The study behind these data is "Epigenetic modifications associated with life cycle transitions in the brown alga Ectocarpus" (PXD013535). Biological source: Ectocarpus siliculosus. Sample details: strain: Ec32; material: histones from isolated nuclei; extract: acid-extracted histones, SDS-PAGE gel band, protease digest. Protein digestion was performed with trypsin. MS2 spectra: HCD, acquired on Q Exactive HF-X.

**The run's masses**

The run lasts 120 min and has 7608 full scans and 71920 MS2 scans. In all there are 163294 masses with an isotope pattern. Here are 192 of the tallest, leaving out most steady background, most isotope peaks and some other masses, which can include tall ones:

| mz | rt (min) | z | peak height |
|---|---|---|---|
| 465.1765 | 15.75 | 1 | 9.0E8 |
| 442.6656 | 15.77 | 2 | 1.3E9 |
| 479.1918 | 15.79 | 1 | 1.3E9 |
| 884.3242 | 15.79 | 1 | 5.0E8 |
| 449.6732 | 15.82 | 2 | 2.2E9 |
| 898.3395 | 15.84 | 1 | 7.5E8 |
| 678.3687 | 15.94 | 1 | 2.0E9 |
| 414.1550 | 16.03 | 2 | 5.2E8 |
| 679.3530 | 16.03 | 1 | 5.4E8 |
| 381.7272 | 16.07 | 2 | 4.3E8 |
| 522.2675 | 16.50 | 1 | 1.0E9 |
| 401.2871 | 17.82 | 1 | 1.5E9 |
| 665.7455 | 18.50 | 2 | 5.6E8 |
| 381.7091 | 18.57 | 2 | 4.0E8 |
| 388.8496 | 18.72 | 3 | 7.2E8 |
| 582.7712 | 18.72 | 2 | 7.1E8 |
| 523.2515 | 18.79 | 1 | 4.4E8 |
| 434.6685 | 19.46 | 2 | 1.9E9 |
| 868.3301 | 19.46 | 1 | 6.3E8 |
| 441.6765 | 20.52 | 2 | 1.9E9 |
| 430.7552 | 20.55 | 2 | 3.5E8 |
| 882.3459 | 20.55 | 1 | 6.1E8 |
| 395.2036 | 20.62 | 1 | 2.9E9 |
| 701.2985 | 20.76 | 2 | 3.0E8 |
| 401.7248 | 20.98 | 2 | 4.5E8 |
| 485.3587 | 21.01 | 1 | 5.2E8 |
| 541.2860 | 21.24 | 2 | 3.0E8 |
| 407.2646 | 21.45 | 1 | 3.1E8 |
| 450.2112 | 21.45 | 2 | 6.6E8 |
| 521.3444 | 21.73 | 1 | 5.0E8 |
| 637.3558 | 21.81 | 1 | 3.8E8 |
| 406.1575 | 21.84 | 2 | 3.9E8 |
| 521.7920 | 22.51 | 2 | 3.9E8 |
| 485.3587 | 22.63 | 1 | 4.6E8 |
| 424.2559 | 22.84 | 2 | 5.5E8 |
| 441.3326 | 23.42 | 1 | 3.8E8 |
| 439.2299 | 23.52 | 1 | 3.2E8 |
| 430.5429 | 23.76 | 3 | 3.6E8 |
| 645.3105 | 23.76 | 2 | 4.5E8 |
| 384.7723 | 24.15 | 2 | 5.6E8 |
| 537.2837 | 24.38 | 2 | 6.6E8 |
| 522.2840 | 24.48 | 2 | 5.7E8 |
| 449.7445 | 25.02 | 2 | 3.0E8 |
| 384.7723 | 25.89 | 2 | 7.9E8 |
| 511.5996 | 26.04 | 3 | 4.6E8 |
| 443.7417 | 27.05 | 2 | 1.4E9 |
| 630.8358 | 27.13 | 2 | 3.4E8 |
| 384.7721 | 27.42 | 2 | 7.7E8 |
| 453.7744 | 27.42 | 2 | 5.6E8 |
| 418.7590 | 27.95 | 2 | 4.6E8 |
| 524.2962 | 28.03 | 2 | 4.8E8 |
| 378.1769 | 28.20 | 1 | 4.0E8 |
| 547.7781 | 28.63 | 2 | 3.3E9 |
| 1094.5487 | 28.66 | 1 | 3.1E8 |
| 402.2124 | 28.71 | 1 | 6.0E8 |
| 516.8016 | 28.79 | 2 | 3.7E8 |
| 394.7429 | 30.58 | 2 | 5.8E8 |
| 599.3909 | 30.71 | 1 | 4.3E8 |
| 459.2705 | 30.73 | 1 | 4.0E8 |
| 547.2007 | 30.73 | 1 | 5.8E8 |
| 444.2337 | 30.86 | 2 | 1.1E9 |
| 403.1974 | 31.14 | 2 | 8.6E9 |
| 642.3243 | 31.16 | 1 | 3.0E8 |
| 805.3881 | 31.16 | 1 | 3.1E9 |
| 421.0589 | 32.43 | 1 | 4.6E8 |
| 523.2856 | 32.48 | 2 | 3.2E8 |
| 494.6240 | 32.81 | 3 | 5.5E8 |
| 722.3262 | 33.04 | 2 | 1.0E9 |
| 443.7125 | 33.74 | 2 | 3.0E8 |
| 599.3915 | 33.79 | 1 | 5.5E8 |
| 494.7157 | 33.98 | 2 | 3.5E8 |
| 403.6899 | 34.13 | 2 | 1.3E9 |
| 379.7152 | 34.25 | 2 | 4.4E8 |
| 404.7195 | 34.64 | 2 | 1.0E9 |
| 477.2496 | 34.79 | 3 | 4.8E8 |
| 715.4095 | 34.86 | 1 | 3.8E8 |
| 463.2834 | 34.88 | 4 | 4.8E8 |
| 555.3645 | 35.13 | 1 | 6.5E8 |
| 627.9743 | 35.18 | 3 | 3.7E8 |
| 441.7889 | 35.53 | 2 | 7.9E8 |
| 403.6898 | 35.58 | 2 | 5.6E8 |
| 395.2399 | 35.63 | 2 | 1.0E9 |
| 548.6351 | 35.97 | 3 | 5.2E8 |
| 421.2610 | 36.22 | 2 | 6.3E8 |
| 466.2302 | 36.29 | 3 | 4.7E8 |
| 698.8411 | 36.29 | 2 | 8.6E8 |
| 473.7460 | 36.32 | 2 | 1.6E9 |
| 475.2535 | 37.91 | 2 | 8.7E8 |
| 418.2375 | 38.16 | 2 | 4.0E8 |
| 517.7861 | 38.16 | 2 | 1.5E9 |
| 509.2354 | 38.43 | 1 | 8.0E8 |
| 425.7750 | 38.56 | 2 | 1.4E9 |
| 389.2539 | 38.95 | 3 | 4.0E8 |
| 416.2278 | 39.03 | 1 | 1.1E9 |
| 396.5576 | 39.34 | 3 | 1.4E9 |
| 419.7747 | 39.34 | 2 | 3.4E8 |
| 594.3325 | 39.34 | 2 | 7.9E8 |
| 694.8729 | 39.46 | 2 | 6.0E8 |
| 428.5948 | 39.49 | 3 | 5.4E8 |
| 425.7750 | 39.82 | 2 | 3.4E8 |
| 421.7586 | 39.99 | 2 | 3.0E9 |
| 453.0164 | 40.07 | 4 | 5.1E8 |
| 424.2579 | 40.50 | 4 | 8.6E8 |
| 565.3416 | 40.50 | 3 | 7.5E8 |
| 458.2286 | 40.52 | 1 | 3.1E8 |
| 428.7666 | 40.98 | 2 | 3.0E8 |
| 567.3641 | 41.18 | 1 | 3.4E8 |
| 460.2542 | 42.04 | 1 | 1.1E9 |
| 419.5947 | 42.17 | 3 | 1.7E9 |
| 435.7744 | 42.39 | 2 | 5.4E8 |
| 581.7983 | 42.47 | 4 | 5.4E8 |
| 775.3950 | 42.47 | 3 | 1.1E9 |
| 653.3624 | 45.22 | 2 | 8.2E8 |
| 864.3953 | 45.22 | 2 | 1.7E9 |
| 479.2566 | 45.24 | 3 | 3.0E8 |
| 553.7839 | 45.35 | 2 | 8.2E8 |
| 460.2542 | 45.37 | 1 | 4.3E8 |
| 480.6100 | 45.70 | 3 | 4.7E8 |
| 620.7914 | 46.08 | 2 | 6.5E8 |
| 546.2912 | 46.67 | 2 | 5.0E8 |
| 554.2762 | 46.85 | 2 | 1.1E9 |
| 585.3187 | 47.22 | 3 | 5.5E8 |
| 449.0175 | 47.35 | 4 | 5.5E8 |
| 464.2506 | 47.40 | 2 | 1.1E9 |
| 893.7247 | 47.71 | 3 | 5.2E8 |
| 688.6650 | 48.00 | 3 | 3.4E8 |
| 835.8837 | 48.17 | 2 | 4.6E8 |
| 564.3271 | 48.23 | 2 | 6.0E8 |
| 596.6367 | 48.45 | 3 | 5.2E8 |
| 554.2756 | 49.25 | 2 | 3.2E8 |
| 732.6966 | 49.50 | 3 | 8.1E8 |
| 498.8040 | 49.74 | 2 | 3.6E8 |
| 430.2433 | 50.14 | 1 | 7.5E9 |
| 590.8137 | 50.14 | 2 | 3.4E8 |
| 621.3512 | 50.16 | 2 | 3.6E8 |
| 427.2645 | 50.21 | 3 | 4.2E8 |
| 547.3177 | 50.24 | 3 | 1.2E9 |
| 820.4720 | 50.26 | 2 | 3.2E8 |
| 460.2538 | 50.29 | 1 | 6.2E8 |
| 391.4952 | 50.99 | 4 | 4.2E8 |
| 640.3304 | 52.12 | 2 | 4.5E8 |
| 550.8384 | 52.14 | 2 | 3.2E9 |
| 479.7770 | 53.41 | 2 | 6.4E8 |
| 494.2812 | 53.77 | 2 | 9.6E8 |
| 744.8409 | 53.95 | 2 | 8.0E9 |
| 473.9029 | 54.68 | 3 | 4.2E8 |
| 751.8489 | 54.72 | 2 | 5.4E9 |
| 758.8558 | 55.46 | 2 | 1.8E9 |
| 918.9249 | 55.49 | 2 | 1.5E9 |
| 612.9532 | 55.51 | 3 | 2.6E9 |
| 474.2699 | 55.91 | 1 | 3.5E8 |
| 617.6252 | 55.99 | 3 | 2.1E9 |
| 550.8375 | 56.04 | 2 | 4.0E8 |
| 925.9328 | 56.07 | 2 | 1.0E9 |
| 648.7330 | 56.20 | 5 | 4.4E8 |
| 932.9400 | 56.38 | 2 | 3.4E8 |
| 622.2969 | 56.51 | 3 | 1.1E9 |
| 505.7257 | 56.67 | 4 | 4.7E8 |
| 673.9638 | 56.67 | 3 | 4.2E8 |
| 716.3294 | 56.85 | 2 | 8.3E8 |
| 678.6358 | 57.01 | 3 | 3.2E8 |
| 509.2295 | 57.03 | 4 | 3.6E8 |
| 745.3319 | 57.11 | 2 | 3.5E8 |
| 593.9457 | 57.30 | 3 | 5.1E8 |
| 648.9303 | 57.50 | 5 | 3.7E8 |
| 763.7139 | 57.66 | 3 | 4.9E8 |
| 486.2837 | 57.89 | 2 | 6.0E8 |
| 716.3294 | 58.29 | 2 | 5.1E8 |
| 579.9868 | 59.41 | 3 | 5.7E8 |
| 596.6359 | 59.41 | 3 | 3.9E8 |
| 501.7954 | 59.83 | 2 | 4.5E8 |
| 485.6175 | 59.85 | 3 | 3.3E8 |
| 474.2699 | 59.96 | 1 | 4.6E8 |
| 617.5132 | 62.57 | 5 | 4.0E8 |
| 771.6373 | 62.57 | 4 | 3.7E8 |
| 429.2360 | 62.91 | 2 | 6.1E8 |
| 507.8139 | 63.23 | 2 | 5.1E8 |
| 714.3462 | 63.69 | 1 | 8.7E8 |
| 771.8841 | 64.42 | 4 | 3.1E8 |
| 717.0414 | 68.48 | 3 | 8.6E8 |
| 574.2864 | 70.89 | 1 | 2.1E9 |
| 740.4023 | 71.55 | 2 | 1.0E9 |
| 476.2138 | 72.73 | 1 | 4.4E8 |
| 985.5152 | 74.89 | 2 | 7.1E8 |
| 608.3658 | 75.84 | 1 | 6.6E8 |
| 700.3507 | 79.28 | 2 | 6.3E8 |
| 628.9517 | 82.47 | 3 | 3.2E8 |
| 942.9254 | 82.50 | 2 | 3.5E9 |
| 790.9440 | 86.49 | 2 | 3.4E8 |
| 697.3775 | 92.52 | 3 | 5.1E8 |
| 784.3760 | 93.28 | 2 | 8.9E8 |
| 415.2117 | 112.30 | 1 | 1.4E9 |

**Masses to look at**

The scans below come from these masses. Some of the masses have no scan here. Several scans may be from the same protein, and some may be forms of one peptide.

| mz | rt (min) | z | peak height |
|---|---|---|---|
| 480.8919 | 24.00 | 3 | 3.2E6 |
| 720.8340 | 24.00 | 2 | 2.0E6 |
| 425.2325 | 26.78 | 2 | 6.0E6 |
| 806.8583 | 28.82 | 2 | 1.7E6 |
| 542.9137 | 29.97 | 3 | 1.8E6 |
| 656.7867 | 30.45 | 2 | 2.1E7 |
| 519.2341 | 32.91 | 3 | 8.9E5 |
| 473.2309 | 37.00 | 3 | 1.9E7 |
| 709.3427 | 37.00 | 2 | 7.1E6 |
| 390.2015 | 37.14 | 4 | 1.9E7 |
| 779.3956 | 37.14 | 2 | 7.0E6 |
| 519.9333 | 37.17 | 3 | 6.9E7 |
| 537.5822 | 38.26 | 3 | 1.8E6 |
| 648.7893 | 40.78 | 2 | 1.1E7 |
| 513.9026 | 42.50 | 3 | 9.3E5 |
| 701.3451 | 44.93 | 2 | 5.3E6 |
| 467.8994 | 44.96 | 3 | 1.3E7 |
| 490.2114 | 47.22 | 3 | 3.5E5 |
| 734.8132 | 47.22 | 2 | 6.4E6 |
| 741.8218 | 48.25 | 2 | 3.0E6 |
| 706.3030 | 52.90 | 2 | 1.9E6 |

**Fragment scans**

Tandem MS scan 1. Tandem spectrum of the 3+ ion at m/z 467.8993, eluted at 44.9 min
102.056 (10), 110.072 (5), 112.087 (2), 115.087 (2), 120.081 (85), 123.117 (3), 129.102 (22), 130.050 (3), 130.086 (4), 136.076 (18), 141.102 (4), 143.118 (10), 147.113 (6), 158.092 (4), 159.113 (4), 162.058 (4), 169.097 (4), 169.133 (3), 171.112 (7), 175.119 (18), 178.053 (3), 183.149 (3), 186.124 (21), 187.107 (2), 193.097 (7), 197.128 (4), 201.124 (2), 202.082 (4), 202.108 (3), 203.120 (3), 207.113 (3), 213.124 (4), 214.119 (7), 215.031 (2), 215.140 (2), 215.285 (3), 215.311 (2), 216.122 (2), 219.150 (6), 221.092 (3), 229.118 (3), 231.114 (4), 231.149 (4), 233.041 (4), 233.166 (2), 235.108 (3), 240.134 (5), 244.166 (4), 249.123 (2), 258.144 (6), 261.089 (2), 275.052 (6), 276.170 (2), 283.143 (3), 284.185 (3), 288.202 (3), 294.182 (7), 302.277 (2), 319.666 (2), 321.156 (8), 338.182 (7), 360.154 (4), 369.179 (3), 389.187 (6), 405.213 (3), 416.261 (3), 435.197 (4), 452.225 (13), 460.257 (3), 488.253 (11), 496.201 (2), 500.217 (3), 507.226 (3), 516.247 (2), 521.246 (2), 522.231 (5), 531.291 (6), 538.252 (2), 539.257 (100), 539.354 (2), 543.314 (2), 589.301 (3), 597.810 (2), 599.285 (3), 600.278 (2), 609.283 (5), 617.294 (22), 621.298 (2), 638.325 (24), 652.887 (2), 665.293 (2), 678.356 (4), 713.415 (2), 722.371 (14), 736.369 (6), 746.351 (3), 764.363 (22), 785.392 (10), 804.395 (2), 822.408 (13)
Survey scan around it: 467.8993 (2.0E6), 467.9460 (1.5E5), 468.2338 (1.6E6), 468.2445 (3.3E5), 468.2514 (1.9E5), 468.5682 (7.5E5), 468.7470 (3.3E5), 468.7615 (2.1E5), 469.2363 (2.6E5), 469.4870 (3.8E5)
Plausible peptides:
1. KEMVEFVSNYR, 0.99
Matched peaks: imm. E at 102.056 | imm. R-NH3 at 112.087 | imm. F at 120.081 | imm. Y at 136.076 | y1-NH3 at 158.092 | int. VS-CO at 159.113 | int. VS-H2O at 169.097 | y1 at 175.119 | int. VS at 187.107 | int. VE-CO at 201.124 | int. SN at 202.082 | int. MV-CO at 203.120 | int. VE at 229.118 | int. MV at 231.114 | b2-H2O at 240.134 | b2 at 258.144 | int. EM at 261.089 | y5++ at 319.666 | y2-NH3 at 321.156 | y2 at 338.182 | b3 at 389.187 | y3-NH3 at 435.197 | y3 at 452.225 | a4 at 460.257 | b4 at 488.253 | int. MVEF at 507.226 | y4-H2O at 521.246 | y4-NH3 at 522.231 | y4 at 539.257 | a5 at 589.301 | b5-H2O at 599.285 | b5 at 617.294 | y5-NH3 at 621.298 | y5 at 638.325 | a6 at 736.369 | b6-H2O at 746.351 | b6 at 764.363 | y6 at 785.392

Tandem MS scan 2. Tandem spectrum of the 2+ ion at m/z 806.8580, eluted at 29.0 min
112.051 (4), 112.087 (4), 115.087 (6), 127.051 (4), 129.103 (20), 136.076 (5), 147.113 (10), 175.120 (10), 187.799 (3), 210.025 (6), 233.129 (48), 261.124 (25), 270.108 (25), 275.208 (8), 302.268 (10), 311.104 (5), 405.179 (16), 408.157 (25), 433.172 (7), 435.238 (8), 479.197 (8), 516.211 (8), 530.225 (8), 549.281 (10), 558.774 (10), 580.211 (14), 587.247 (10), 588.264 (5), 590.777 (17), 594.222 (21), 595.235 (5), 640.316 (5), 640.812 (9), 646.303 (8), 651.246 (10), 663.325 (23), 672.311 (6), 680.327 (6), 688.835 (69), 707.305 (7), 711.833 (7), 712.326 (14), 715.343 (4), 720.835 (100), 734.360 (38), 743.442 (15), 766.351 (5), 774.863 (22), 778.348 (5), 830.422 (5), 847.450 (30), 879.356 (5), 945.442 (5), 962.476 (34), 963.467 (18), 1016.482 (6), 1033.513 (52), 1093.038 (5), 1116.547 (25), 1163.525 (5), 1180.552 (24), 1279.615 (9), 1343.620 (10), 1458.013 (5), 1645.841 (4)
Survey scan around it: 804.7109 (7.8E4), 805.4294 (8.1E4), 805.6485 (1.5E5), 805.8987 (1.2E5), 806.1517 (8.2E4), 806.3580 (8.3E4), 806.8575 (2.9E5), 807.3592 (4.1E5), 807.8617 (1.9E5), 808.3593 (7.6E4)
Plausible peptides:
1. GDPYM(ox)ADIANNC(cam)KK, 0.99
Matched peaks: y1-H2O at 129.103 | imm. Y at 136.076 | y1 at 147.113 | int. PY-CO at 233.129 | int. PY at 261.124 | b3 at 270.108 | y2 at 275.208 | int. YM(ox) at 311.104 | a4 at 405.179 | int. PYM(ox) at 408.157 | b4 at 433.172 | y3 at 435.238 | int. PYM(ox)A at 479.197 | b5-CH4SO at 516.211 | y4 at 549.281 | y10-CH4SO++ at 558.774 | b5 at 580.211 | b6-CH4SO at 587.247 | y10++ at 590.777 | int. PYM(ox)AD at 594.222 | y5-NH3 at 646.303 | b6 at 651.246 | y5 at 663.325 | y11++ at 672.311 | y12-CH4SO++ at 688.835 | int. PYM(ox)ADI at 707.305 | y12-H2O++ at 711.833 | y12-NH3++ at 712.326 | y12++ at 720.835 | y6 at 734.360 | precursor-CH4SO++ at 774.863 | y13++ at 778.348 | y7-NH3 at 830.422 | y7 at 847.450 | b8 at 879.356 | y8-NH3 at 945.442 | y8 at 962.476 | y9-NH3 at 1016.482 | y9 at 1033.513 | y10-CH4SO at 1116.547 | y10-NH3 at 1163.525 | y10 at 1180.552 | y11-CH4SO at 1279.615 | y11 at 1343.620

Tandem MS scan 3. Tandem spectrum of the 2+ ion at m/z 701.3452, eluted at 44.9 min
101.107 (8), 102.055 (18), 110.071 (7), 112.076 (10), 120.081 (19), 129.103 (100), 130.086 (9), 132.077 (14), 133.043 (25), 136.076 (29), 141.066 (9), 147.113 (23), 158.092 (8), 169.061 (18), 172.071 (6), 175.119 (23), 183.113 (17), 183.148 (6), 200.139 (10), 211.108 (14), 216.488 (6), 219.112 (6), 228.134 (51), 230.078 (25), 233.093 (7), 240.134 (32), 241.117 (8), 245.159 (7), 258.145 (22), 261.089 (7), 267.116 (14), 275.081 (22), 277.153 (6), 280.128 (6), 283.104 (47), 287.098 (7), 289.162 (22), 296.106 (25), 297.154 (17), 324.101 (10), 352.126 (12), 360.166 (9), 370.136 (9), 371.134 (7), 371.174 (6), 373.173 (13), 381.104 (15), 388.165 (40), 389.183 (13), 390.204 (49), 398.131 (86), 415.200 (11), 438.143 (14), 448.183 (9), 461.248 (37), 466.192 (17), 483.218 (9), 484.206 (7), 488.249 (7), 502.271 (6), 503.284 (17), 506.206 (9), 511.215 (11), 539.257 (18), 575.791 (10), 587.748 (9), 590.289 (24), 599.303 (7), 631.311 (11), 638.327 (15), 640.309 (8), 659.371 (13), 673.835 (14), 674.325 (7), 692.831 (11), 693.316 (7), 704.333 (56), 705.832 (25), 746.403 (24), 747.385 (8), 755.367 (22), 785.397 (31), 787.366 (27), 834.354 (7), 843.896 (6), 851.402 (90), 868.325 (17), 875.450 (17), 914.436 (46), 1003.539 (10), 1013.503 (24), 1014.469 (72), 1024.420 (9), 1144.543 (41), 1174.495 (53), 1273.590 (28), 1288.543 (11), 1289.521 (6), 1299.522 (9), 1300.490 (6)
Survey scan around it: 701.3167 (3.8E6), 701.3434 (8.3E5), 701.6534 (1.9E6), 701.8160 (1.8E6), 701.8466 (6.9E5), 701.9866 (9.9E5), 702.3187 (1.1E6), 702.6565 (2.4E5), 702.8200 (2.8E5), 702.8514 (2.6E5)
The same neutral mass as scan 1, at another charge and at about the same time. The peaks in common include scan 1's b2, b3, b4, y1, y4, y5 and y6.
Plausible peptides:
1. KEMVEFVSNYR, 0.99
Matched peaks: a1 at 101.107 | imm. E at 102.055 | imm. F at 120.081 | imm. Y at 136.076 | y1-NH3 at 158.092 | y1 at 175.119 | b2-H2O at 240.134 | b2-NH3 at 241.117 | b2 at 258.145 | b3-H2O at 371.174 | b3 at 389.183 | b4 at 488.249 | y4 at 539.257 | y5 at 638.327 | precursor-NH3++ at 692.831 | y6 at 785.397 | y7 at 914.436 | y8 at 1013.503 | y9 at 1144.543 | y10 at 1273.590
Likely also present: EGNDLYMEM(ox)KESGVINEK/3 at m/z 701.32, with y1 at 147.113 | y4 at 503.284 | y6 at 659.371 | y7 at 746.403 | y8 at 875.450 | y9 at 1003.539

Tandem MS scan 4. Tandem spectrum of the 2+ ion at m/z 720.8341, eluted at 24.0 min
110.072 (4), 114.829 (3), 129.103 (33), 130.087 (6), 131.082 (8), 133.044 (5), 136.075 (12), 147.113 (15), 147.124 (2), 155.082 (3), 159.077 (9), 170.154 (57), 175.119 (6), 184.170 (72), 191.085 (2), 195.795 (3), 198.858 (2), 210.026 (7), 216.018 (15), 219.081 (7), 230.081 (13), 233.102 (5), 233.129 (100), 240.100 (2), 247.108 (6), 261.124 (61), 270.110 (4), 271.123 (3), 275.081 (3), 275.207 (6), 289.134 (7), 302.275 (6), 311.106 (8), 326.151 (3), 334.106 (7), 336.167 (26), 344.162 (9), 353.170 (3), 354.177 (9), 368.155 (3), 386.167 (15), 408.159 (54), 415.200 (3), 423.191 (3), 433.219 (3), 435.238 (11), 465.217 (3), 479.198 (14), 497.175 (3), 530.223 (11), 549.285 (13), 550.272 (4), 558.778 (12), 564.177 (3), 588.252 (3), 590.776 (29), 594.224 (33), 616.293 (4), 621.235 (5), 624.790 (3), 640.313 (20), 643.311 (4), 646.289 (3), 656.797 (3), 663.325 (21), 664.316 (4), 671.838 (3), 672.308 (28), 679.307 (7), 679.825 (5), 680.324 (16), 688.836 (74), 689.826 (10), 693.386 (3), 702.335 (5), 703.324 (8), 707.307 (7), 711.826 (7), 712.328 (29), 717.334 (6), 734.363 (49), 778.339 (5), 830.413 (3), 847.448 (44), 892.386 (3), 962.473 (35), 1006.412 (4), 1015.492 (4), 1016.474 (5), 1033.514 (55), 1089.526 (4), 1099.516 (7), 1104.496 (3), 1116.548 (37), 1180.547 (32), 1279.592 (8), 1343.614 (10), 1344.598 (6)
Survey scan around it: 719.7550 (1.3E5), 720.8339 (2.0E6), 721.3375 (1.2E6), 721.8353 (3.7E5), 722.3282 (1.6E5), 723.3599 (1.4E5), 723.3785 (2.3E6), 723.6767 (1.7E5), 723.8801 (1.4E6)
Compared with scan 2, the neutral mass is about 172.05 Da lighter. Recurring here: that scan's y6, y7, y8, y9, y10, y10++, y11 and y11++. Shifted by that mass: scan 2's b4 to 261.124 (b2 here), b5 to 408.159 (b3 here), b6 to 479.198 (b4 here), b8 to 707.307 (b6 here).
Plausible peptides:
1. PYM(ox)ADIANNC(cam)KK, 0.99
Matched peaks: y1-H2O at 129.103 | y1-NH3 at 130.087 | imm. C(cam) at 133.044 | imm. Y at 136.075 | y1 at 147.113 | int. M(ox)A-CO at 191.085 | int. M(ox)A at 219.081 | a2 at 233.129 | b2 at 261.124 | int. NC(cam) at 275.081 | y2 at 275.207 | int. C(cam)K at 289.134 | int. YM(ox) at 311.106 | int. M(ox)AD at 334.106 | b3-CH4SO at 344.162 | b3 at 408.159 | b4-CH4SO at 415.200 | y3 at 435.238 | b4 at 479.198 | b5-CH4SO at 530.223 | y4 at 549.285 | y10-CH4SO++ at 558.778 | y10++ at 590.776 | b5 at 594.224 | y11-CH4SO++ at 640.313 | b6-CH4SO at 643.311 | y5 at 663.325 | y11++ at 672.308 | precursor-CH4SO++ at 688.836 | b6 at 707.307 | precursor-H2O++ at 711.826 | precursor-NH3++ at 712.328 | y6-NH3 at 717.334 | y6 at 734.363 | b7 at 778.339 | y7-NH3 at 830.413 | y7 at 847.448 | b8 at 892.386 | y8 at 962.473 | y9-H2O at 1015.492 | y9-NH3 at 1016.474 | y9 at 1033.514 | y10-CH4SO at 1116.548 | y10 at 1180.547 | y11 at 1343.614

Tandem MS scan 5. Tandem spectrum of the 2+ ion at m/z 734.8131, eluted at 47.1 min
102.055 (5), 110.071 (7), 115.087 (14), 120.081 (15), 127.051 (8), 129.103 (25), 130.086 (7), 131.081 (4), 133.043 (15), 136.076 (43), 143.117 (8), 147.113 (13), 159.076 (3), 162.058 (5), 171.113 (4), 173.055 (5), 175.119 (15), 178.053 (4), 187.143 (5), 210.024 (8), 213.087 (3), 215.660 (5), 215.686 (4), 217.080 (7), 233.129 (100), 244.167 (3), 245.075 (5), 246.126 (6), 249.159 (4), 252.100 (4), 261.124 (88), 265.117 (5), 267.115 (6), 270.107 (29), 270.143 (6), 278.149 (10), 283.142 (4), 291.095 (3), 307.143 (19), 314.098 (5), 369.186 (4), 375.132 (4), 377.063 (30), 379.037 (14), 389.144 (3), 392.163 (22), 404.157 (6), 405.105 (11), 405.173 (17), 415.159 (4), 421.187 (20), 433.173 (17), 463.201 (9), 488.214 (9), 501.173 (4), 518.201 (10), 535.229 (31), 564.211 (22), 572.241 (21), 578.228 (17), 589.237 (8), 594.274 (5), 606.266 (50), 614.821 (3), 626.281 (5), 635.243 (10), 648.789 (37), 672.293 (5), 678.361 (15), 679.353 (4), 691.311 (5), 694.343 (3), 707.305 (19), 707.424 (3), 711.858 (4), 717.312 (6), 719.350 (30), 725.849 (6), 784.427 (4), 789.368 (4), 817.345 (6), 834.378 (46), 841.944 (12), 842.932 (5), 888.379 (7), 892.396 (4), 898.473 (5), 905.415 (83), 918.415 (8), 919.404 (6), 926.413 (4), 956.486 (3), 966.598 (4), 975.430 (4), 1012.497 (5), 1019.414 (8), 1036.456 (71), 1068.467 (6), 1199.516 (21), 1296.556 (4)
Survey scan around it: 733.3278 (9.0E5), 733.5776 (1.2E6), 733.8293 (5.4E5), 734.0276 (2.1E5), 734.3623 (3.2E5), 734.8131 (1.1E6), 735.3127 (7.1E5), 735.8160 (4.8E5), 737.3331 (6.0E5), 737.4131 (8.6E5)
Relative to scan 2, this peptide measures about 144.09 Da lighter. Recurring here: that scan's b3, b4 and y1. Shifted by that mass, divided by the ion's charge: that scan's y10 to 1036.456 (y9 here), y11 to 1199.516 (y10 here), y12++ to 648.789 (y11++ here).
Plausible peptides:
1. GDPYMADIANNC(cam)K, 0.99
Matched peaks: y1-H2O at 129.103 | y1-NH3 at 130.086 | imm. C(cam) at 133.043 | imm. Y at 136.076 | y1 at 147.113 | b2 at 173.055 | int. DP at 213.087 | int. PY-CO at 233.129 | b3-H2O at 252.100 | int. PY at 261.124 | b3 at 270.107 | y2 at 307.143 | int. PYM at 392.163 | y3-NH3 at 404.157 | a4 at 405.173 | b4-H2O at 415.159 | y3 at 421.187 | b4 at 433.173 | int. PYMA at 463.201 | y4-NH3 at 518.201 | y4 at 535.229 | b5 at 564.211 | int. PYMAD at 578.228 | y5-NH3 at 589.237 | y5 at 606.266 | b6 at 635.243 | y11++ at 648.789 | int. PYMADI at 691.311 | y6 at 719.350 | y7-NH3 at 817.345 | y7 at 834.378 | y8-NH3 at 888.379 | y8 at 905.415 | y9 at 1036.456 | y10 at 1199.516 | y11 at 1296.556

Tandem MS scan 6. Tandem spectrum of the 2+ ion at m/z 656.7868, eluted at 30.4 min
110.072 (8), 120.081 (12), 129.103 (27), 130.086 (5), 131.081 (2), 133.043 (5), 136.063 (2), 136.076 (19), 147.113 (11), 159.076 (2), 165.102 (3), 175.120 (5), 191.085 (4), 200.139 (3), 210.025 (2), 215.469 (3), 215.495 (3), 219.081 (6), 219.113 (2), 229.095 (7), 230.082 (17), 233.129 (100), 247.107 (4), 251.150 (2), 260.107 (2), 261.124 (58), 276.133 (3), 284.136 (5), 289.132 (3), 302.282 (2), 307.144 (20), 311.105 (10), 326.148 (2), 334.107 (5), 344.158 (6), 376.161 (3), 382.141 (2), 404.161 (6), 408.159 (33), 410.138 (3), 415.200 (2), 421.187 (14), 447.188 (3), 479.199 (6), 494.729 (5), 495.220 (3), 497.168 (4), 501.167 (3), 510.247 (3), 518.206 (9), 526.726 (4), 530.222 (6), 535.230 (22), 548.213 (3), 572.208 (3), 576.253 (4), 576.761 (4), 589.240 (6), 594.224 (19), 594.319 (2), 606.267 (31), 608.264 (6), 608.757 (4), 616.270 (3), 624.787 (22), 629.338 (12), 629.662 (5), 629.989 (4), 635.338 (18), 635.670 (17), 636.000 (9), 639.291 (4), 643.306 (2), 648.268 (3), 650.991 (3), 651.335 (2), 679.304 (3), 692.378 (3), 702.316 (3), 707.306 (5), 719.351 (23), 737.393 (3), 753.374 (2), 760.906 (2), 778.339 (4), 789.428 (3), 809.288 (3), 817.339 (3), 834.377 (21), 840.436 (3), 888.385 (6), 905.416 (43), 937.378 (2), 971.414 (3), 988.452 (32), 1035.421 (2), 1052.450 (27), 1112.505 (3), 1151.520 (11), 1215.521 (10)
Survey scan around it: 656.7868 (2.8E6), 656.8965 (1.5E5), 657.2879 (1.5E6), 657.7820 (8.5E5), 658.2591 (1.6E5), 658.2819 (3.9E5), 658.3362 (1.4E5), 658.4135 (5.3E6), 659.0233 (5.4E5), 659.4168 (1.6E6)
Against scan 4, the neutral mass is about 128.09 Da lighter. Recurring here: scan 4's b2, b3, b4, b5, b6, b7 and y1. Moved by the same mass: scan 4's y3 to 307.144 (y2 here), y4 to 421.187 (y3 here), y5 to 535.230 (y4 here), y6 to 606.267 (y5 here), y7 to 719.351 (y6 here).
Plausible peptides:
1. PYM(ox)ADIANNC(cam)K, 0.99
Matched peaks: y1-H2O at 129.103 | y1-NH3 at 130.086 | imm. C(cam) at 133.043 | imm. Y at 136.076 | y1 at 147.113 | int. M(ox)A-CO at 191.085 | int. M(ox)A at 219.081 | int. NN at 229.095 | a2 at 233.129 | b2 at 261.124 | y2-H2O at 289.132 | y2 at 307.144 | int. YM(ox) at 311.105 | int. M(ox)AD at 334.107 | b3-CH4SO at 344.158 | int. YM(ox)A at 382.141 | y3-NH3 at 404.161 | b3 at 408.159 | b4-CH4SO at 415.200 | y3 at 421.187 | int. M(ox)ADI at 447.188 | b4 at 479.199 | y9-CH4SO++ at 494.729 | int. YM(ox)AD at 497.168 | y4-NH3 at 518.206 | y9++ at 526.726 | b5-CH4SO at 530.222 | y4 at 535.230 | y5-NH3 at 589.240 | b5 at 594.224 | y5 at 606.267 | y10++ at 608.264 | precursor-CH4SO++ at 624.787 | b6-CH4SO at 643.306 | precursor-NH3++ at 648.268 | b6 at 707.306 | y6 at 719.351 | b7 at 778.339 | y7 at 834.377 | y8-NH3 at 888.385 | y8 at 905.416 | y9-CH4SO at 988.452 | y9-NH3 at 1035.421 | y9 at 1052.450 | y10-CH4SO at 1151.520 | y10 at 1215.521

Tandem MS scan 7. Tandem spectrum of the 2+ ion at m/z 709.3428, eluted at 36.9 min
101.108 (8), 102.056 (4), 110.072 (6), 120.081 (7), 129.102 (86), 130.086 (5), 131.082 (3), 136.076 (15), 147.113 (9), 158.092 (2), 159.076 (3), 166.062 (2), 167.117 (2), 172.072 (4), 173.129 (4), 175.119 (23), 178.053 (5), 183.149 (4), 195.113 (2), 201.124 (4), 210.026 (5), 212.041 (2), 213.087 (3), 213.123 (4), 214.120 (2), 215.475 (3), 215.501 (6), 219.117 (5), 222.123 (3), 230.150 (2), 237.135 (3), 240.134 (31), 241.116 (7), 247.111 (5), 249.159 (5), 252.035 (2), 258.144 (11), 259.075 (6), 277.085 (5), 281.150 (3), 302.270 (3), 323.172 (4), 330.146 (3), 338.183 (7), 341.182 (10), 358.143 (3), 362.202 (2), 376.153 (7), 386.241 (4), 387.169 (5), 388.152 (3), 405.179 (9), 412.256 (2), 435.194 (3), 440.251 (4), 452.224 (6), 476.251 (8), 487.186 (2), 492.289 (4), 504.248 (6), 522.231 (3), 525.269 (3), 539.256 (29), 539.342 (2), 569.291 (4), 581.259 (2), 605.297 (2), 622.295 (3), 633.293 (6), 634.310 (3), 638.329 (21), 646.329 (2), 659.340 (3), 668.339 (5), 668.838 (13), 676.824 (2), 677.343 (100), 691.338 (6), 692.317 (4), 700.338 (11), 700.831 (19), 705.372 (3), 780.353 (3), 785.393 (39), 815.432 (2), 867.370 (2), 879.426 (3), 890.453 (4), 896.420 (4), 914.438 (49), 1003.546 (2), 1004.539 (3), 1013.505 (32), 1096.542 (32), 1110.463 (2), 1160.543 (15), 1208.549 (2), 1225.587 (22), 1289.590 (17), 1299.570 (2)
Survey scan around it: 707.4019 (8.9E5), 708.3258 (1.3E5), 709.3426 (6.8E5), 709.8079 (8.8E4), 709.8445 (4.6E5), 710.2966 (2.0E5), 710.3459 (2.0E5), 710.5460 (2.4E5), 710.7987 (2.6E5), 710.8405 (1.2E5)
Compared with scan 1, this peptide measures about 15.99 Da heavier. Shared peaks include that scan's b2, y1, y2, y3, y4, y5 and y6. Moved by the same mass: scan 1's b3 to 405.179, b4 to 504.248, b5 to 633.293, b6 to 780.353.
Plausible peptides:
1. KEM(ox)VEFVSNYR, 0.99
Matched peaks: a1 at 101.108 | imm. E at 102.056 | imm. F at 120.081 | imm. Y at 136.076 | y1-NH3 at 158.092 | y1 at 175.119 | int. M(ox)V-CO at 219.117 | a2 at 230.150 | b2-H2O at 240.134 | b2-NH3 at 241.116 | int. M(ox)V at 247.111 | b2 at 258.144 | int. EM(ox)-H2O at 259.075 | int. EM(ox) at 277.085 | y2 at 338.183 | b3-CH4SO at 341.182 | int. EM(ox)V-H2O at 358.143 | int. EM(ox)V at 376.153 | b3-H2O at 387.169 | b3-NH3 at 388.152 | b3 at 405.179 | y3-NH3 at 435.194 | b4-CH4SO at 440.251 | y3 at 452.224 | a4 at 476.251 | b4 at 504.248 | y4-NH3 at 522.231 | y4 at 539.256 | b5-CH4SO at 569.291 | a5 at 605.297 | b10++ at 622.295 | b5 at 633.293 | y5 at 638.329 | precursor-CH4SO++ at 677.343 | precursor-H2O++ at 700.338 | precursor-NH3++ at 700.831 | b6 at 780.353 | y6 at 785.393 | b7-CH4SO at 815.432 | b7 at 879.426 | y7-H2O at 896.420 | y7 at 914.438 | y8 at 1013.505 | y9-CH4SO at 1096.542 | y9 at 1160.543 | y10-CH4SO at 1225.587 | y10 at 1289.590

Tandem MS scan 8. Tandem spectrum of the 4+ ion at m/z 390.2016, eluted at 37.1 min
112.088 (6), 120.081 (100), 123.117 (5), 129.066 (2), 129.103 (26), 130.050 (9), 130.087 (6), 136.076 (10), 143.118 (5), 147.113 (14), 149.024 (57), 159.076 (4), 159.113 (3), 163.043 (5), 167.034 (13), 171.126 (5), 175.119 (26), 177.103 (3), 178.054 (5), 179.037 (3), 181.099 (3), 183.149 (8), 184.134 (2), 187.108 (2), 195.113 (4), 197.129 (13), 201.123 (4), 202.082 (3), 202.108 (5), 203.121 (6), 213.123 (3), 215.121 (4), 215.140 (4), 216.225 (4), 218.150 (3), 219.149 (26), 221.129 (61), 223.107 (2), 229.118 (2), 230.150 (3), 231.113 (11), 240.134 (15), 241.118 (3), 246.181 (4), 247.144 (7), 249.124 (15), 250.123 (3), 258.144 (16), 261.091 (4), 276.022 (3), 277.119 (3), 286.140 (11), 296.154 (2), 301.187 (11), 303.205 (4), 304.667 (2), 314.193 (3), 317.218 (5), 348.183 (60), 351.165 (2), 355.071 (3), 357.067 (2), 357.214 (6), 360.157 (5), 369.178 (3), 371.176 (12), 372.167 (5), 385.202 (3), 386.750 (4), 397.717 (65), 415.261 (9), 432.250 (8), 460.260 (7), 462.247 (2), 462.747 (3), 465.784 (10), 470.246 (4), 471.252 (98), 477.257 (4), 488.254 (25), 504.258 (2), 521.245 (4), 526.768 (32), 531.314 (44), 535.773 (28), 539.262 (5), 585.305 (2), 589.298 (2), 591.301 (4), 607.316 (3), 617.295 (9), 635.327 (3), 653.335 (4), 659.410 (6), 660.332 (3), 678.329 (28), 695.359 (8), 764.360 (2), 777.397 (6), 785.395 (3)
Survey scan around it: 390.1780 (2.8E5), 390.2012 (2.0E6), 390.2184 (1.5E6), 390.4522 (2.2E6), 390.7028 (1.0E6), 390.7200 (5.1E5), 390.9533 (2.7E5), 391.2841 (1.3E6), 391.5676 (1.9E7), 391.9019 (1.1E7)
Compared with scan 1, this peptide measures about 156.10 Da heavier. The peaks in common include that scan's b2, b4, b5, b6 and y1. Shifted by that mass, divided by the ion's charge: scan 1's y4 to 695.359 (y5 here), y5++ to 397.717 (y6++ here).
Plausible peptides:
1. KEMVEFVSNYRR, 0.99
Matched peaks: imm. R-NH3 at 112.088 | imm. F at 120.081 | imm. Y at 136.076 | int. VS-CO at 159.113 | y1 at 175.119 | int. VS at 187.108 | int. VE-CO at 201.123 | int. SN at 202.082 | int. FV-CO at 219.149 | int. VE at 229.118 | a2 at 230.150 | b2-H2O at 240.134 | b2-NH3 at 241.118 | int. FV at 247.144 | int. EF-CO at 249.124 | b2 at 258.144 | int. EM at 261.091 | int. EF at 277.119 | y4-NH3++ at 296.154 | y4++ at 304.667 | y2-NH3 at 314.193 | y5++ at 348.183 | int. EMV at 360.157 | b3-H2O at 371.176 | y6++ at 397.717 | a4 at 460.260 | y7-H2O++ at 462.247 | b4-H2O at 470.246 | y7++ at 471.252 | y3-NH3 at 477.257 | b4 at 488.254 | int. SNYR at 521.245 | y8-H2O++ at 526.768 | y8++ at 535.773 | y9++ at 585.305 | a5 at 589.298 | y4-NH3 at 591.301 | b5 at 617.295 | y5-NH3 at 678.329 | y5 at 695.359 | b6 at 764.360 | y6-NH3 at 777.397

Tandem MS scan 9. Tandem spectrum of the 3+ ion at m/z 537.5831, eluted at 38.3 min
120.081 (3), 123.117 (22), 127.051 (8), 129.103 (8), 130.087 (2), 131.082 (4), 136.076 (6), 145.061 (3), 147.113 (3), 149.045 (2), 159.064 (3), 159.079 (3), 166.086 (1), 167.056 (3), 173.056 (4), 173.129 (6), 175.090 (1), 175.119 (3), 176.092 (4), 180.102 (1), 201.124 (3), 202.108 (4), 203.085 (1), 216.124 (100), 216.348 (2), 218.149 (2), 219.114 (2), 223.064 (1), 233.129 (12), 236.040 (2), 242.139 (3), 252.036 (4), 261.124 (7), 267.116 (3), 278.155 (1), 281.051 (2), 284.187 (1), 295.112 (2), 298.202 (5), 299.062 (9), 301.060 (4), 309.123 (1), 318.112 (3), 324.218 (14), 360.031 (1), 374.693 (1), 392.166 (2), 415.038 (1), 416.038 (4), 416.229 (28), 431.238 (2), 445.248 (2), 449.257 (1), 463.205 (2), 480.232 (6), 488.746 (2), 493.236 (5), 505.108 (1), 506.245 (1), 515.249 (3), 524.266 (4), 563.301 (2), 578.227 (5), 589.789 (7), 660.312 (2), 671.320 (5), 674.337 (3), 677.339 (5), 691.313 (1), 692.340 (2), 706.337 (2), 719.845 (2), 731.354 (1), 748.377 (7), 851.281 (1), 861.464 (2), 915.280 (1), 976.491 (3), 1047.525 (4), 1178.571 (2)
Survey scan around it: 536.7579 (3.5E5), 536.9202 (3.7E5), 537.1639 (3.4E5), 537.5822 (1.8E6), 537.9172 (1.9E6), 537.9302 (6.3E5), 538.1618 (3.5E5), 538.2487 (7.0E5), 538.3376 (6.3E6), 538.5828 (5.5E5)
Against scan 2, the neutral mass is about 1.97 Da lighter. Recurring here: that scan's y1. Moved by the same mass, divided by the ion's charge: scan 2's y10 to 1178.571, y10++ to 589.789, y11++ to 671.320, y12++ to 719.845.
Plausible peptides:
1. GDPYMADIANNC(cam)K(me)K, 0.99
Matched peaks: y1-H2O at 129.103 | y1-NH3 at 130.087 | imm. Y at 136.076 | a2 at 145.061 | y1 at 147.113 | b2 at 173.056 | y6++ at 374.693 | y7++ at 431.238 | y3 at 449.257 | y8-NH3++ at 480.232 | y8++ at 488.746 | y9++ at 524.266 | y4 at 563.301 | y10++ at 589.789 | y5-NH3 at 660.312 | y11++ at 671.320 | y5 at 677.339 | y12++ at 719.845 | y6-NH3 at 731.354 | y6 at 748.377 | y7 at 861.464 | y8 at 976.491 | y9 at 1047.525 | y10 at 1178.571

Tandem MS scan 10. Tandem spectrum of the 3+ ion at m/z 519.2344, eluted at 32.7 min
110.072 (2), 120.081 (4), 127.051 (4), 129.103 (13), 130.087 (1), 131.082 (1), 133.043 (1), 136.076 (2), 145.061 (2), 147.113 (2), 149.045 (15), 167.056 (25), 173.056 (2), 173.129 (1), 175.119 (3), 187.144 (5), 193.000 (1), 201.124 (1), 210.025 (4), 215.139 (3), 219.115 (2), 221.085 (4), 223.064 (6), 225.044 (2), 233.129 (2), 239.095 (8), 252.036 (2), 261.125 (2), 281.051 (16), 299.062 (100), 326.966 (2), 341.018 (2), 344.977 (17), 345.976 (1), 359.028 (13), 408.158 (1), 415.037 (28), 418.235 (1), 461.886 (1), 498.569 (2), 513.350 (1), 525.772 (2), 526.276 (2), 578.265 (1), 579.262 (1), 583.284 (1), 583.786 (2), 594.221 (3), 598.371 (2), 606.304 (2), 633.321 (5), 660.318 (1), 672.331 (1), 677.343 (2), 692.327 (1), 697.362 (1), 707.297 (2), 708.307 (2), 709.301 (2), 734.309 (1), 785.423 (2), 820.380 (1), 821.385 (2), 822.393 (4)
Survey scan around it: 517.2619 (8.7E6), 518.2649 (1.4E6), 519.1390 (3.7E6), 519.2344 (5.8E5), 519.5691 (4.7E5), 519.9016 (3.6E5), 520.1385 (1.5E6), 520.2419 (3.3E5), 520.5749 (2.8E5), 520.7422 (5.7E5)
Relative to scan 2, the neutral mass is about 57.02 Da lighter. Recurring here: that scan's y1. Moved by the same mass, divided by the ion's charge: scan 2's y5 to 606.304, y6 to 677.343, y12++ to 692.327.
Plausible peptides:
1. GDPYM(ox)ADIANNCKK, 0.75
2. another sequence or form, 0.25
Matched peaks: y1-H2O at 129.103 | y1-NH3 at 130.087 | imm. Y at 136.076 | a2 at 145.061 | y1 at 147.113 | b2 at 173.056 | y12+++ at 461.886 | y5 at 606.304 | y6-NH3 at 660.318 | y6 at 677.343 | y12++ at 692.327

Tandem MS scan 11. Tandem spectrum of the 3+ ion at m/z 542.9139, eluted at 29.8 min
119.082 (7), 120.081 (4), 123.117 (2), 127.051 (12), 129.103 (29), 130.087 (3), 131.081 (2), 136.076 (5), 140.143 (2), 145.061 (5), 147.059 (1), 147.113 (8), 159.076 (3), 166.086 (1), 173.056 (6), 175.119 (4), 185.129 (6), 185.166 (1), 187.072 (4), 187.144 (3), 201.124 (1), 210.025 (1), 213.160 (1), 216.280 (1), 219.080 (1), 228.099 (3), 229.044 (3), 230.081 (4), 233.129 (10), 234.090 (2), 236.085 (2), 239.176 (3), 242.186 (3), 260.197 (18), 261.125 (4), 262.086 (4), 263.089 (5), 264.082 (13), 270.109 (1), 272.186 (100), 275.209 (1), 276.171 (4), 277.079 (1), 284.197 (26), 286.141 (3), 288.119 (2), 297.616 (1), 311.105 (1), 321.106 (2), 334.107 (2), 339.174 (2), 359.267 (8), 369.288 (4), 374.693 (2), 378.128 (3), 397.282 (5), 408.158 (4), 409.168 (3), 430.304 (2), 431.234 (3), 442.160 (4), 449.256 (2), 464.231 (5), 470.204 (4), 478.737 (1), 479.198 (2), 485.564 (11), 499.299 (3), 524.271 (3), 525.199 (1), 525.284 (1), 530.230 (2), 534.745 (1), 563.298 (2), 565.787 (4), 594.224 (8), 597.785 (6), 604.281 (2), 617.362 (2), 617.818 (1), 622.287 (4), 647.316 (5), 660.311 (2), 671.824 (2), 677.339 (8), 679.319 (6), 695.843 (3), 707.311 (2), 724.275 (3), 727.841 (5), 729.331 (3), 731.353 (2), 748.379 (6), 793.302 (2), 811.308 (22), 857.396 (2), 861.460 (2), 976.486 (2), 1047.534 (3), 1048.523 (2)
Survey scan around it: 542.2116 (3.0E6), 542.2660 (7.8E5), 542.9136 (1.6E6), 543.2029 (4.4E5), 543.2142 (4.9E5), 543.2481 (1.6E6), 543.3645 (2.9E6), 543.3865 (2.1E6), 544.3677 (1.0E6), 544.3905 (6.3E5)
Compared with scan 2, this peptide measures about 14.02 Da heavier. The peaks in common include that scan's b3 and y1. Moved by the same mass: that scan's y3 to 449.256, y4 to 563.298, y5 to 677.339, y6 to 748.379, y7 to 861.460.
Plausible peptides:
1. GDPYM(ox)ADIANNC(cam)K(me)K, 0.99
Matched peaks: y1-H2O at 129.103 | y1-NH3 at 130.087 | imm. Y at 136.076 | a2 at 145.061 | y1 at 147.113 | b2 at 173.056 | b3 at 270.109 | y5++ at 339.174 | y6++ at 374.693 | y7++ at 431.234 | y3 at 449.256 | y12+++ at 485.564 | y9++ at 524.271 | y4 at 563.298 | y10-CH4SO++ at 565.787 | y10++ at 597.785 | y11-CH4SO++ at 647.316 | y5-NH3 at 660.311 | y5 at 677.339 | y11++ at 679.319 | y12-CH4SO++ at 695.843 | y12++ at 727.841 | y6-NH3 at 731.353 | y6 at 748.379 | y7 at 861.460 | y8 at 976.486 | y9 at 1047.534

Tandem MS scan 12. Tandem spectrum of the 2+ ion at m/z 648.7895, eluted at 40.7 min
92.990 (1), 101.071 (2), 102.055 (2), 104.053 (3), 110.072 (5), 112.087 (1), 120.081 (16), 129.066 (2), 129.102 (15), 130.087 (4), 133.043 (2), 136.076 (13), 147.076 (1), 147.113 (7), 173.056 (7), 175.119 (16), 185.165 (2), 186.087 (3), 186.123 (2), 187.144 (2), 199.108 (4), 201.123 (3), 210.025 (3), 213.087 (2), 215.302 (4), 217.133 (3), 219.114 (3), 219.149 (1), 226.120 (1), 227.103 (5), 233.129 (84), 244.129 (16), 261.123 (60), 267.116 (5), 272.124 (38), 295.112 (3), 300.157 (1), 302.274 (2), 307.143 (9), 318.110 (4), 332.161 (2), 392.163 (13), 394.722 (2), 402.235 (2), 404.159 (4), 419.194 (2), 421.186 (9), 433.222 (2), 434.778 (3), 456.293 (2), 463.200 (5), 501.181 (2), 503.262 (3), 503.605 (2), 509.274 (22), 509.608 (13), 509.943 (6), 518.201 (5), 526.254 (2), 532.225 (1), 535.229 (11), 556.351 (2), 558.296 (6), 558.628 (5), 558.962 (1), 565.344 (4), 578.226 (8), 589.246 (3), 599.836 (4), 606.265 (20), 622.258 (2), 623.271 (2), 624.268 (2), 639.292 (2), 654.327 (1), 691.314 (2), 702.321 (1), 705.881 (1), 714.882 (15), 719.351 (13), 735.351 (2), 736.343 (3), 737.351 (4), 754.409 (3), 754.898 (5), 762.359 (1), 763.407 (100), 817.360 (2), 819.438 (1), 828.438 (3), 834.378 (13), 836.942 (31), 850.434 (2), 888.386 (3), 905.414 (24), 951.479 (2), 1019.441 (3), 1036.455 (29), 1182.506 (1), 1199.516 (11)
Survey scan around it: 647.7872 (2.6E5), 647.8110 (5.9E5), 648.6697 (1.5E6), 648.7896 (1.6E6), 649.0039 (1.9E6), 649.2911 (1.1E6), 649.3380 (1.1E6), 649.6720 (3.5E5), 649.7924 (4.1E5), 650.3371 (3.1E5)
Against scan 6, the neutral mass is about 15.99 Da lighter. The peaks in common include that scan's y1, y2, y3, y4, y5, y6, y7 and y8. Moved by the same mass: that scan's b3 to 392.163, b4 to 463.200, b5 to 578.226, b6 to 691.314, y9 to 1036.455.
Plausible peptides:
1. PYMADIANNC(cam)K, 0.99
Matched peaks: imm. M at 104.053 | y1-H2O at 129.102 | y1-NH3 at 130.087 | imm. C(cam) at 133.043 | imm. Y at 136.076 | y1 at 147.113 | int. AN at 186.087 | a2 at 233.129 | b2 at 261.123 | int. YM-CO at 267.116 | int. YM at 295.112 | int. ADI at 300.157 | y2 at 307.143 | int. MAD at 318.110 | b3 at 392.163 | y3-NH3 at 404.159 | y3 at 421.186 | b4 at 463.200 | y4-NH3 at 518.201 | y4 at 535.229 | b5 at 578.226 | y5-NH3 at 589.246 | y5 at 606.265 | b6 at 691.314 | y6-NH3 at 702.321 | y6 at 719.351 | y7 at 834.378 | y8-NH3 at 888.386 | y8 at 905.414 | y9 at 1036.455 | y10 at 1199.516

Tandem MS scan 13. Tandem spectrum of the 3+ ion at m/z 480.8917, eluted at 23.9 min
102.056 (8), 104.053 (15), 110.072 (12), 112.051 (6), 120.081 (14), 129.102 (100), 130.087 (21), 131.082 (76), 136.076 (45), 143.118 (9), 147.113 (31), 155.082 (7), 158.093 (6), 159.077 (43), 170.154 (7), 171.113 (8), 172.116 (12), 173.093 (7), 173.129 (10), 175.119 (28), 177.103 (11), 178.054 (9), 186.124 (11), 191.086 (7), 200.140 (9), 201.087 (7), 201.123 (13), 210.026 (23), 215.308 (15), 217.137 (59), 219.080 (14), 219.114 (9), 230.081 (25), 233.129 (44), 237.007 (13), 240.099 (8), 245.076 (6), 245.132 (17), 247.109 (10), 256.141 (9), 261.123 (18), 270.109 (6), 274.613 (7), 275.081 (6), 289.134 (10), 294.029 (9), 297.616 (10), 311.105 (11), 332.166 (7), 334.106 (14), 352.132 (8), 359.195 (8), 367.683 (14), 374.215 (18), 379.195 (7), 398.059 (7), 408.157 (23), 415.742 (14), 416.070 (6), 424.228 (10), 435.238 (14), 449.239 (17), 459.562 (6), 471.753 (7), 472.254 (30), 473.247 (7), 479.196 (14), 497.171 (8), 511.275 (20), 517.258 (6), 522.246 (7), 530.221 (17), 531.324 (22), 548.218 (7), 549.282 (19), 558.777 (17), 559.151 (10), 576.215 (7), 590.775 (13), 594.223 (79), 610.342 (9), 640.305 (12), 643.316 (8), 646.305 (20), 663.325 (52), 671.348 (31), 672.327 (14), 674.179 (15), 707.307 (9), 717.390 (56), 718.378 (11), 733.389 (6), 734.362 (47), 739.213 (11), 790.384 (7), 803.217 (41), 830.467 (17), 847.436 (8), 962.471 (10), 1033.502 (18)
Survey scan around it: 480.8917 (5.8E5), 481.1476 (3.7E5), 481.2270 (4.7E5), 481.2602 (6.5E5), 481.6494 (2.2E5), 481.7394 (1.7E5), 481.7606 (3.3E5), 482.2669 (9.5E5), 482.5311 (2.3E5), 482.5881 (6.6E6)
The same neutral mass as scan 4, at another charge and at about the same time. Shared peaks include scan 4's y1, y3, y4, y5, y6, y8, y9 and y10++.
Plausible peptides:
1. PYM(ox)ADIANNC(cam)KK, 0.99
Matched peaks: imm. M at 104.053 | y1-H2O at 129.102 | y1-NH3 at 130.087 | imm. Y at 136.076 | y1 at 147.113 | a2 at 233.129 | b2 at 261.123 | y5++ at 332.166 | int. M(ox)AD at 334.106 | y6++ at 367.683 | b3 at 408.157 | y7++ at 424.228 | y3 at 435.238 | precursor-CH4SO+++ at 459.562 | b4 at 479.196 | int. YM(ox)AD at 497.171 | y9++ at 517.258 | b5-CH4SO at 530.221 | y4 at 549.282 | y10-CH4SO++ at 558.777 | b5-H2O at 576.215 | y10++ at 590.775 | b5 at 594.223 | y5 at 663.325 | b6 at 707.307 | y6 at 734.362 | y8 at 962.471 | y9 at 1033.502

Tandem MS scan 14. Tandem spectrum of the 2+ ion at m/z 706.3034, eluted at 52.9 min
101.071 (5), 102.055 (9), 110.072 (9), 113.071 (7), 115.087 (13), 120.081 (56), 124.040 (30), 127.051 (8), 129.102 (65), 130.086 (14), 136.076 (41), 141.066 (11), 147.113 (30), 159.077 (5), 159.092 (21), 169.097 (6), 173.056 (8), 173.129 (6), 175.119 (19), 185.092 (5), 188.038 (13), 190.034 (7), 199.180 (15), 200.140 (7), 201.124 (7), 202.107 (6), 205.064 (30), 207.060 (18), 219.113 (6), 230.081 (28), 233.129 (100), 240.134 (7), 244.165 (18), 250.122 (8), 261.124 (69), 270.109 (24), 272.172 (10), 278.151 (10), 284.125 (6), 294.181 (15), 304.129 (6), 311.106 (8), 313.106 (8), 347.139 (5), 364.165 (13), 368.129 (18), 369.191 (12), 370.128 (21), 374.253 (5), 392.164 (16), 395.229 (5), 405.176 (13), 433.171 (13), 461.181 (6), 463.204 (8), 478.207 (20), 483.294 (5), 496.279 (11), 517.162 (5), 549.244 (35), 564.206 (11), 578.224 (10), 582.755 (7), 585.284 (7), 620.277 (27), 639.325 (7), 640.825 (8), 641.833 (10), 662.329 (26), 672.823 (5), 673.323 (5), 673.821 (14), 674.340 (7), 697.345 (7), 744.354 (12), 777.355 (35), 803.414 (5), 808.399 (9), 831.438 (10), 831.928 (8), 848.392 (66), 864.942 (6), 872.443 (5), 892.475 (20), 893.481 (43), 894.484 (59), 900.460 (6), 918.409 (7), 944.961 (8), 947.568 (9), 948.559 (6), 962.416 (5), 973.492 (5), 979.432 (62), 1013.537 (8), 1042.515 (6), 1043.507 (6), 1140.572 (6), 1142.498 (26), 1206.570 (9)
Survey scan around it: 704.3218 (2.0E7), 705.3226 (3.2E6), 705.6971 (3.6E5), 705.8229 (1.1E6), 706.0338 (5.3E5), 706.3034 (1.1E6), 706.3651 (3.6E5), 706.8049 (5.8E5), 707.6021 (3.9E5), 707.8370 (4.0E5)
Against scan 5, the neutral mass is about 57.02 Da lighter. Recurring here: that scan's b2, b3, b4, b5 and y1. Moved by the same mass: that scan's y2 to 250.122, y3 to 364.165, y4 to 478.207, y5 to 549.244, y6 to 662.329.
Plausible peptides:
1. GDPYMADIANNCK, 0.99
Matched peaks: y1-H2O at 129.102 | y1-NH3 at 130.086 | imm. Y at 136.076 | y1 at 147.113 | b2 at 173.056 | y2 at 250.122 | b3 at 270.109 | y3-NH3 at 347.139 | y3 at 364.165 | int. PYM at 392.164 | a4 at 405.176 | b4 at 433.171 | y4-NH3 at 461.181 | int. PYMA at 463.204 | y4 at 478.207 | y5 at 549.244 | b5 at 564.206 | int. PYMAD at 578.224 | y11++ at 620.277 | y6 at 662.329 | y7 at 777.355 | y8 at 848.392 | y9 at 979.432 | y10 at 1142.498

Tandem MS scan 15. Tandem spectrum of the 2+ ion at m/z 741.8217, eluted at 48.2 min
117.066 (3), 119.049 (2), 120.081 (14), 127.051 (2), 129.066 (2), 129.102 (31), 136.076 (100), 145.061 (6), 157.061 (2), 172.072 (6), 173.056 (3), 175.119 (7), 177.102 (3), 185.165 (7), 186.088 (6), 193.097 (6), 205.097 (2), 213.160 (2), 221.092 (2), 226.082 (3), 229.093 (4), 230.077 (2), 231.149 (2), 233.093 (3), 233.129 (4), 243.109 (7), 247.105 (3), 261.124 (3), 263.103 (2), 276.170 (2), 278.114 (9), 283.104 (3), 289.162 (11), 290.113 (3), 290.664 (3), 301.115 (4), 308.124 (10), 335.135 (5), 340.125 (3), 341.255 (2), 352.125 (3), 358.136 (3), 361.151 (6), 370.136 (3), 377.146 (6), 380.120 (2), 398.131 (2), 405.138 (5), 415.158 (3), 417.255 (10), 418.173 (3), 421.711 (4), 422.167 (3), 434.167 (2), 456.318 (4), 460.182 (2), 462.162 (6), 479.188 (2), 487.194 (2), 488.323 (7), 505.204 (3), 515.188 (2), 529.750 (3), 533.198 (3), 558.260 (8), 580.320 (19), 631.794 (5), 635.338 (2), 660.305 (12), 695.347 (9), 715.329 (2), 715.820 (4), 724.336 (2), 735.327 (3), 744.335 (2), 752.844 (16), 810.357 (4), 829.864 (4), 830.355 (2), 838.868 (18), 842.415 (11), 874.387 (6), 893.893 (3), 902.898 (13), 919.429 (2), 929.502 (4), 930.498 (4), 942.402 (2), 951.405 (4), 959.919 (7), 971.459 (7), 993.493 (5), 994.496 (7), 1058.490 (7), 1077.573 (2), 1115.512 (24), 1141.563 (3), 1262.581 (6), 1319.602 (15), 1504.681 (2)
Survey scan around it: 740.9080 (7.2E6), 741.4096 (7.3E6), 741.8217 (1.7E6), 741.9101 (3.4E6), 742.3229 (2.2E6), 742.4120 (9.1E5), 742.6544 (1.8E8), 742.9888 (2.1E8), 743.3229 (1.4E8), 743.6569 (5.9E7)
Plausible peptides: not identified

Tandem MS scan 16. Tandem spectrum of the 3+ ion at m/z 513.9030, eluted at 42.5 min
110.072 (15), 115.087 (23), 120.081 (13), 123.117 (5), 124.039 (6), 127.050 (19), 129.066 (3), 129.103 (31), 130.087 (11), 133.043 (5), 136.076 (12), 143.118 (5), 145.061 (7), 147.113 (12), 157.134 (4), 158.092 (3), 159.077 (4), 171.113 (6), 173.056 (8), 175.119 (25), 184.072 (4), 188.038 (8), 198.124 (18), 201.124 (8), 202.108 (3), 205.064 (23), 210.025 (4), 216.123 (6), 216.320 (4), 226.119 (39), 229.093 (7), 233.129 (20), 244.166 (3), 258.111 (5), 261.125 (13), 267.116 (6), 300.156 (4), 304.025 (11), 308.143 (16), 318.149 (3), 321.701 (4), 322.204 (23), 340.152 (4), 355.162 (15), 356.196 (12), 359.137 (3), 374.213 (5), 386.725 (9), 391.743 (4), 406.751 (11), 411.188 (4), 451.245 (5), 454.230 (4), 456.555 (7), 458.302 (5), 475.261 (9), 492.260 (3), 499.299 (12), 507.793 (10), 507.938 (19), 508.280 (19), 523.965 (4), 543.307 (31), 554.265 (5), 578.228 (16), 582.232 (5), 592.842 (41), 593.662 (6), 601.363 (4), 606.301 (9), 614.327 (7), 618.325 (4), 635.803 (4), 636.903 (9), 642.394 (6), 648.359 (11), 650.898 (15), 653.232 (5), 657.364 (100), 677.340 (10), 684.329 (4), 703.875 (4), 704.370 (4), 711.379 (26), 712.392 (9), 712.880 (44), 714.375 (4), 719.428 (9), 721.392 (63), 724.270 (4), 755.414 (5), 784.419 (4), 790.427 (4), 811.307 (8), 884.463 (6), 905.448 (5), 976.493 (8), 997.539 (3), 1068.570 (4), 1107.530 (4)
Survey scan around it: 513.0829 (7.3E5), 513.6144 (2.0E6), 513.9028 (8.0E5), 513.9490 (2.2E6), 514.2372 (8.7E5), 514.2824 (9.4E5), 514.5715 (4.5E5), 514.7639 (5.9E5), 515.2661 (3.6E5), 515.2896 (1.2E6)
Against scan 9, this peptide measures about 71.04 Da lighter. Shared peaks include that scan's b2 and y1. Moved by the same mass: that scan's y4 to 492.260, y5 to 606.301, y6 to 677.340, y7 to 790.427, y8 to 905.448.
Plausible peptides:
1. GDPYMADIANNCKK, 0.90
Matched peaks: y1-H2O at 129.103 | y1-NH3 at 130.087 | imm. Y at 136.076 | a2 at 145.061 | y1 at 147.113 | b2 at 173.056 | y12+++ at 456.555 | y4 at 492.260 | y10++ at 554.265 | y5 at 606.301 | y11++ at 635.803 | y6 at 677.340 | y12++ at 684.329 | y7 at 790.427 | y8 at 905.448 | y9 at 976.493 | y10 at 1107.530

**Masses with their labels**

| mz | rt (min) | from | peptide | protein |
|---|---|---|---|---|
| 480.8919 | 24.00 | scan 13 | PYM(ox)ADIANNC(cam)KK | PSB |
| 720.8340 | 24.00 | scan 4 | PYM(ox)ADIANNC(cam)KK | PSB |
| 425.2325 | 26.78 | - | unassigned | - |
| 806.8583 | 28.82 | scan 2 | GDPYM(ox)ADIANNC(cam)KK | PSB |
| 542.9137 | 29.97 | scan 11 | GDPYM(ox)ADIANNC(cam)K(me)K | PSB |
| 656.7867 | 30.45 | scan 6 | PYM(ox)ADIANNC(cam)K | PSB |
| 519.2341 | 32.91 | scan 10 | GDPYM(ox)ADIANNCKK (uncertain) | PSB, if the peptide is right |
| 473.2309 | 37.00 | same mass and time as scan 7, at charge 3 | KEM(ox)VEFVSNYR | PSB |
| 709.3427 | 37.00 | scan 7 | KEM(ox)VEFVSNYR | PSB |
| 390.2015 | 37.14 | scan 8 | KEMVEFVSNYRR | PSB |
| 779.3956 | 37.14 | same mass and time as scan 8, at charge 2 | KEMVEFVSNYRR | PSB |
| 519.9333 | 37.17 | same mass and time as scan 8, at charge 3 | KEMVEFVSNYRR | PSB |
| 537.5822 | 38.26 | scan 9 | GDPYMADIANNC(cam)K(me)K | PSB |
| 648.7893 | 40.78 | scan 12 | PYMADIANNC(cam)K | PSB |
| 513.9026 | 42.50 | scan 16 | GDPYMADIANNCKK | PSB |
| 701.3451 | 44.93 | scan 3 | KEMVEFVSNYR | PSB |
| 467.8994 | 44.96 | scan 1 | KEMVEFVSNYR | PSB |
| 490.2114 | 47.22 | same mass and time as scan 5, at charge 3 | GDPYMADIANNC(cam)K | PSB |
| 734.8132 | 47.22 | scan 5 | GDPYMADIANNC(cam)K | PSB |
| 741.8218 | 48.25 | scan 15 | unassigned | - |
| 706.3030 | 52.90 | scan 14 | GDPYMADIANNCK | PSB |

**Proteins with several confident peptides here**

- Scans 1, 2, 3, 4, 5, 6, 7, 8, 9, 11, 12, 13, 14 and 16: 6 peptides of Photosystem II 11 kDa protein (PSB, D8LJ72). These scans cover residues 126-150 of its 206 residues. Scan 10 may belong here too.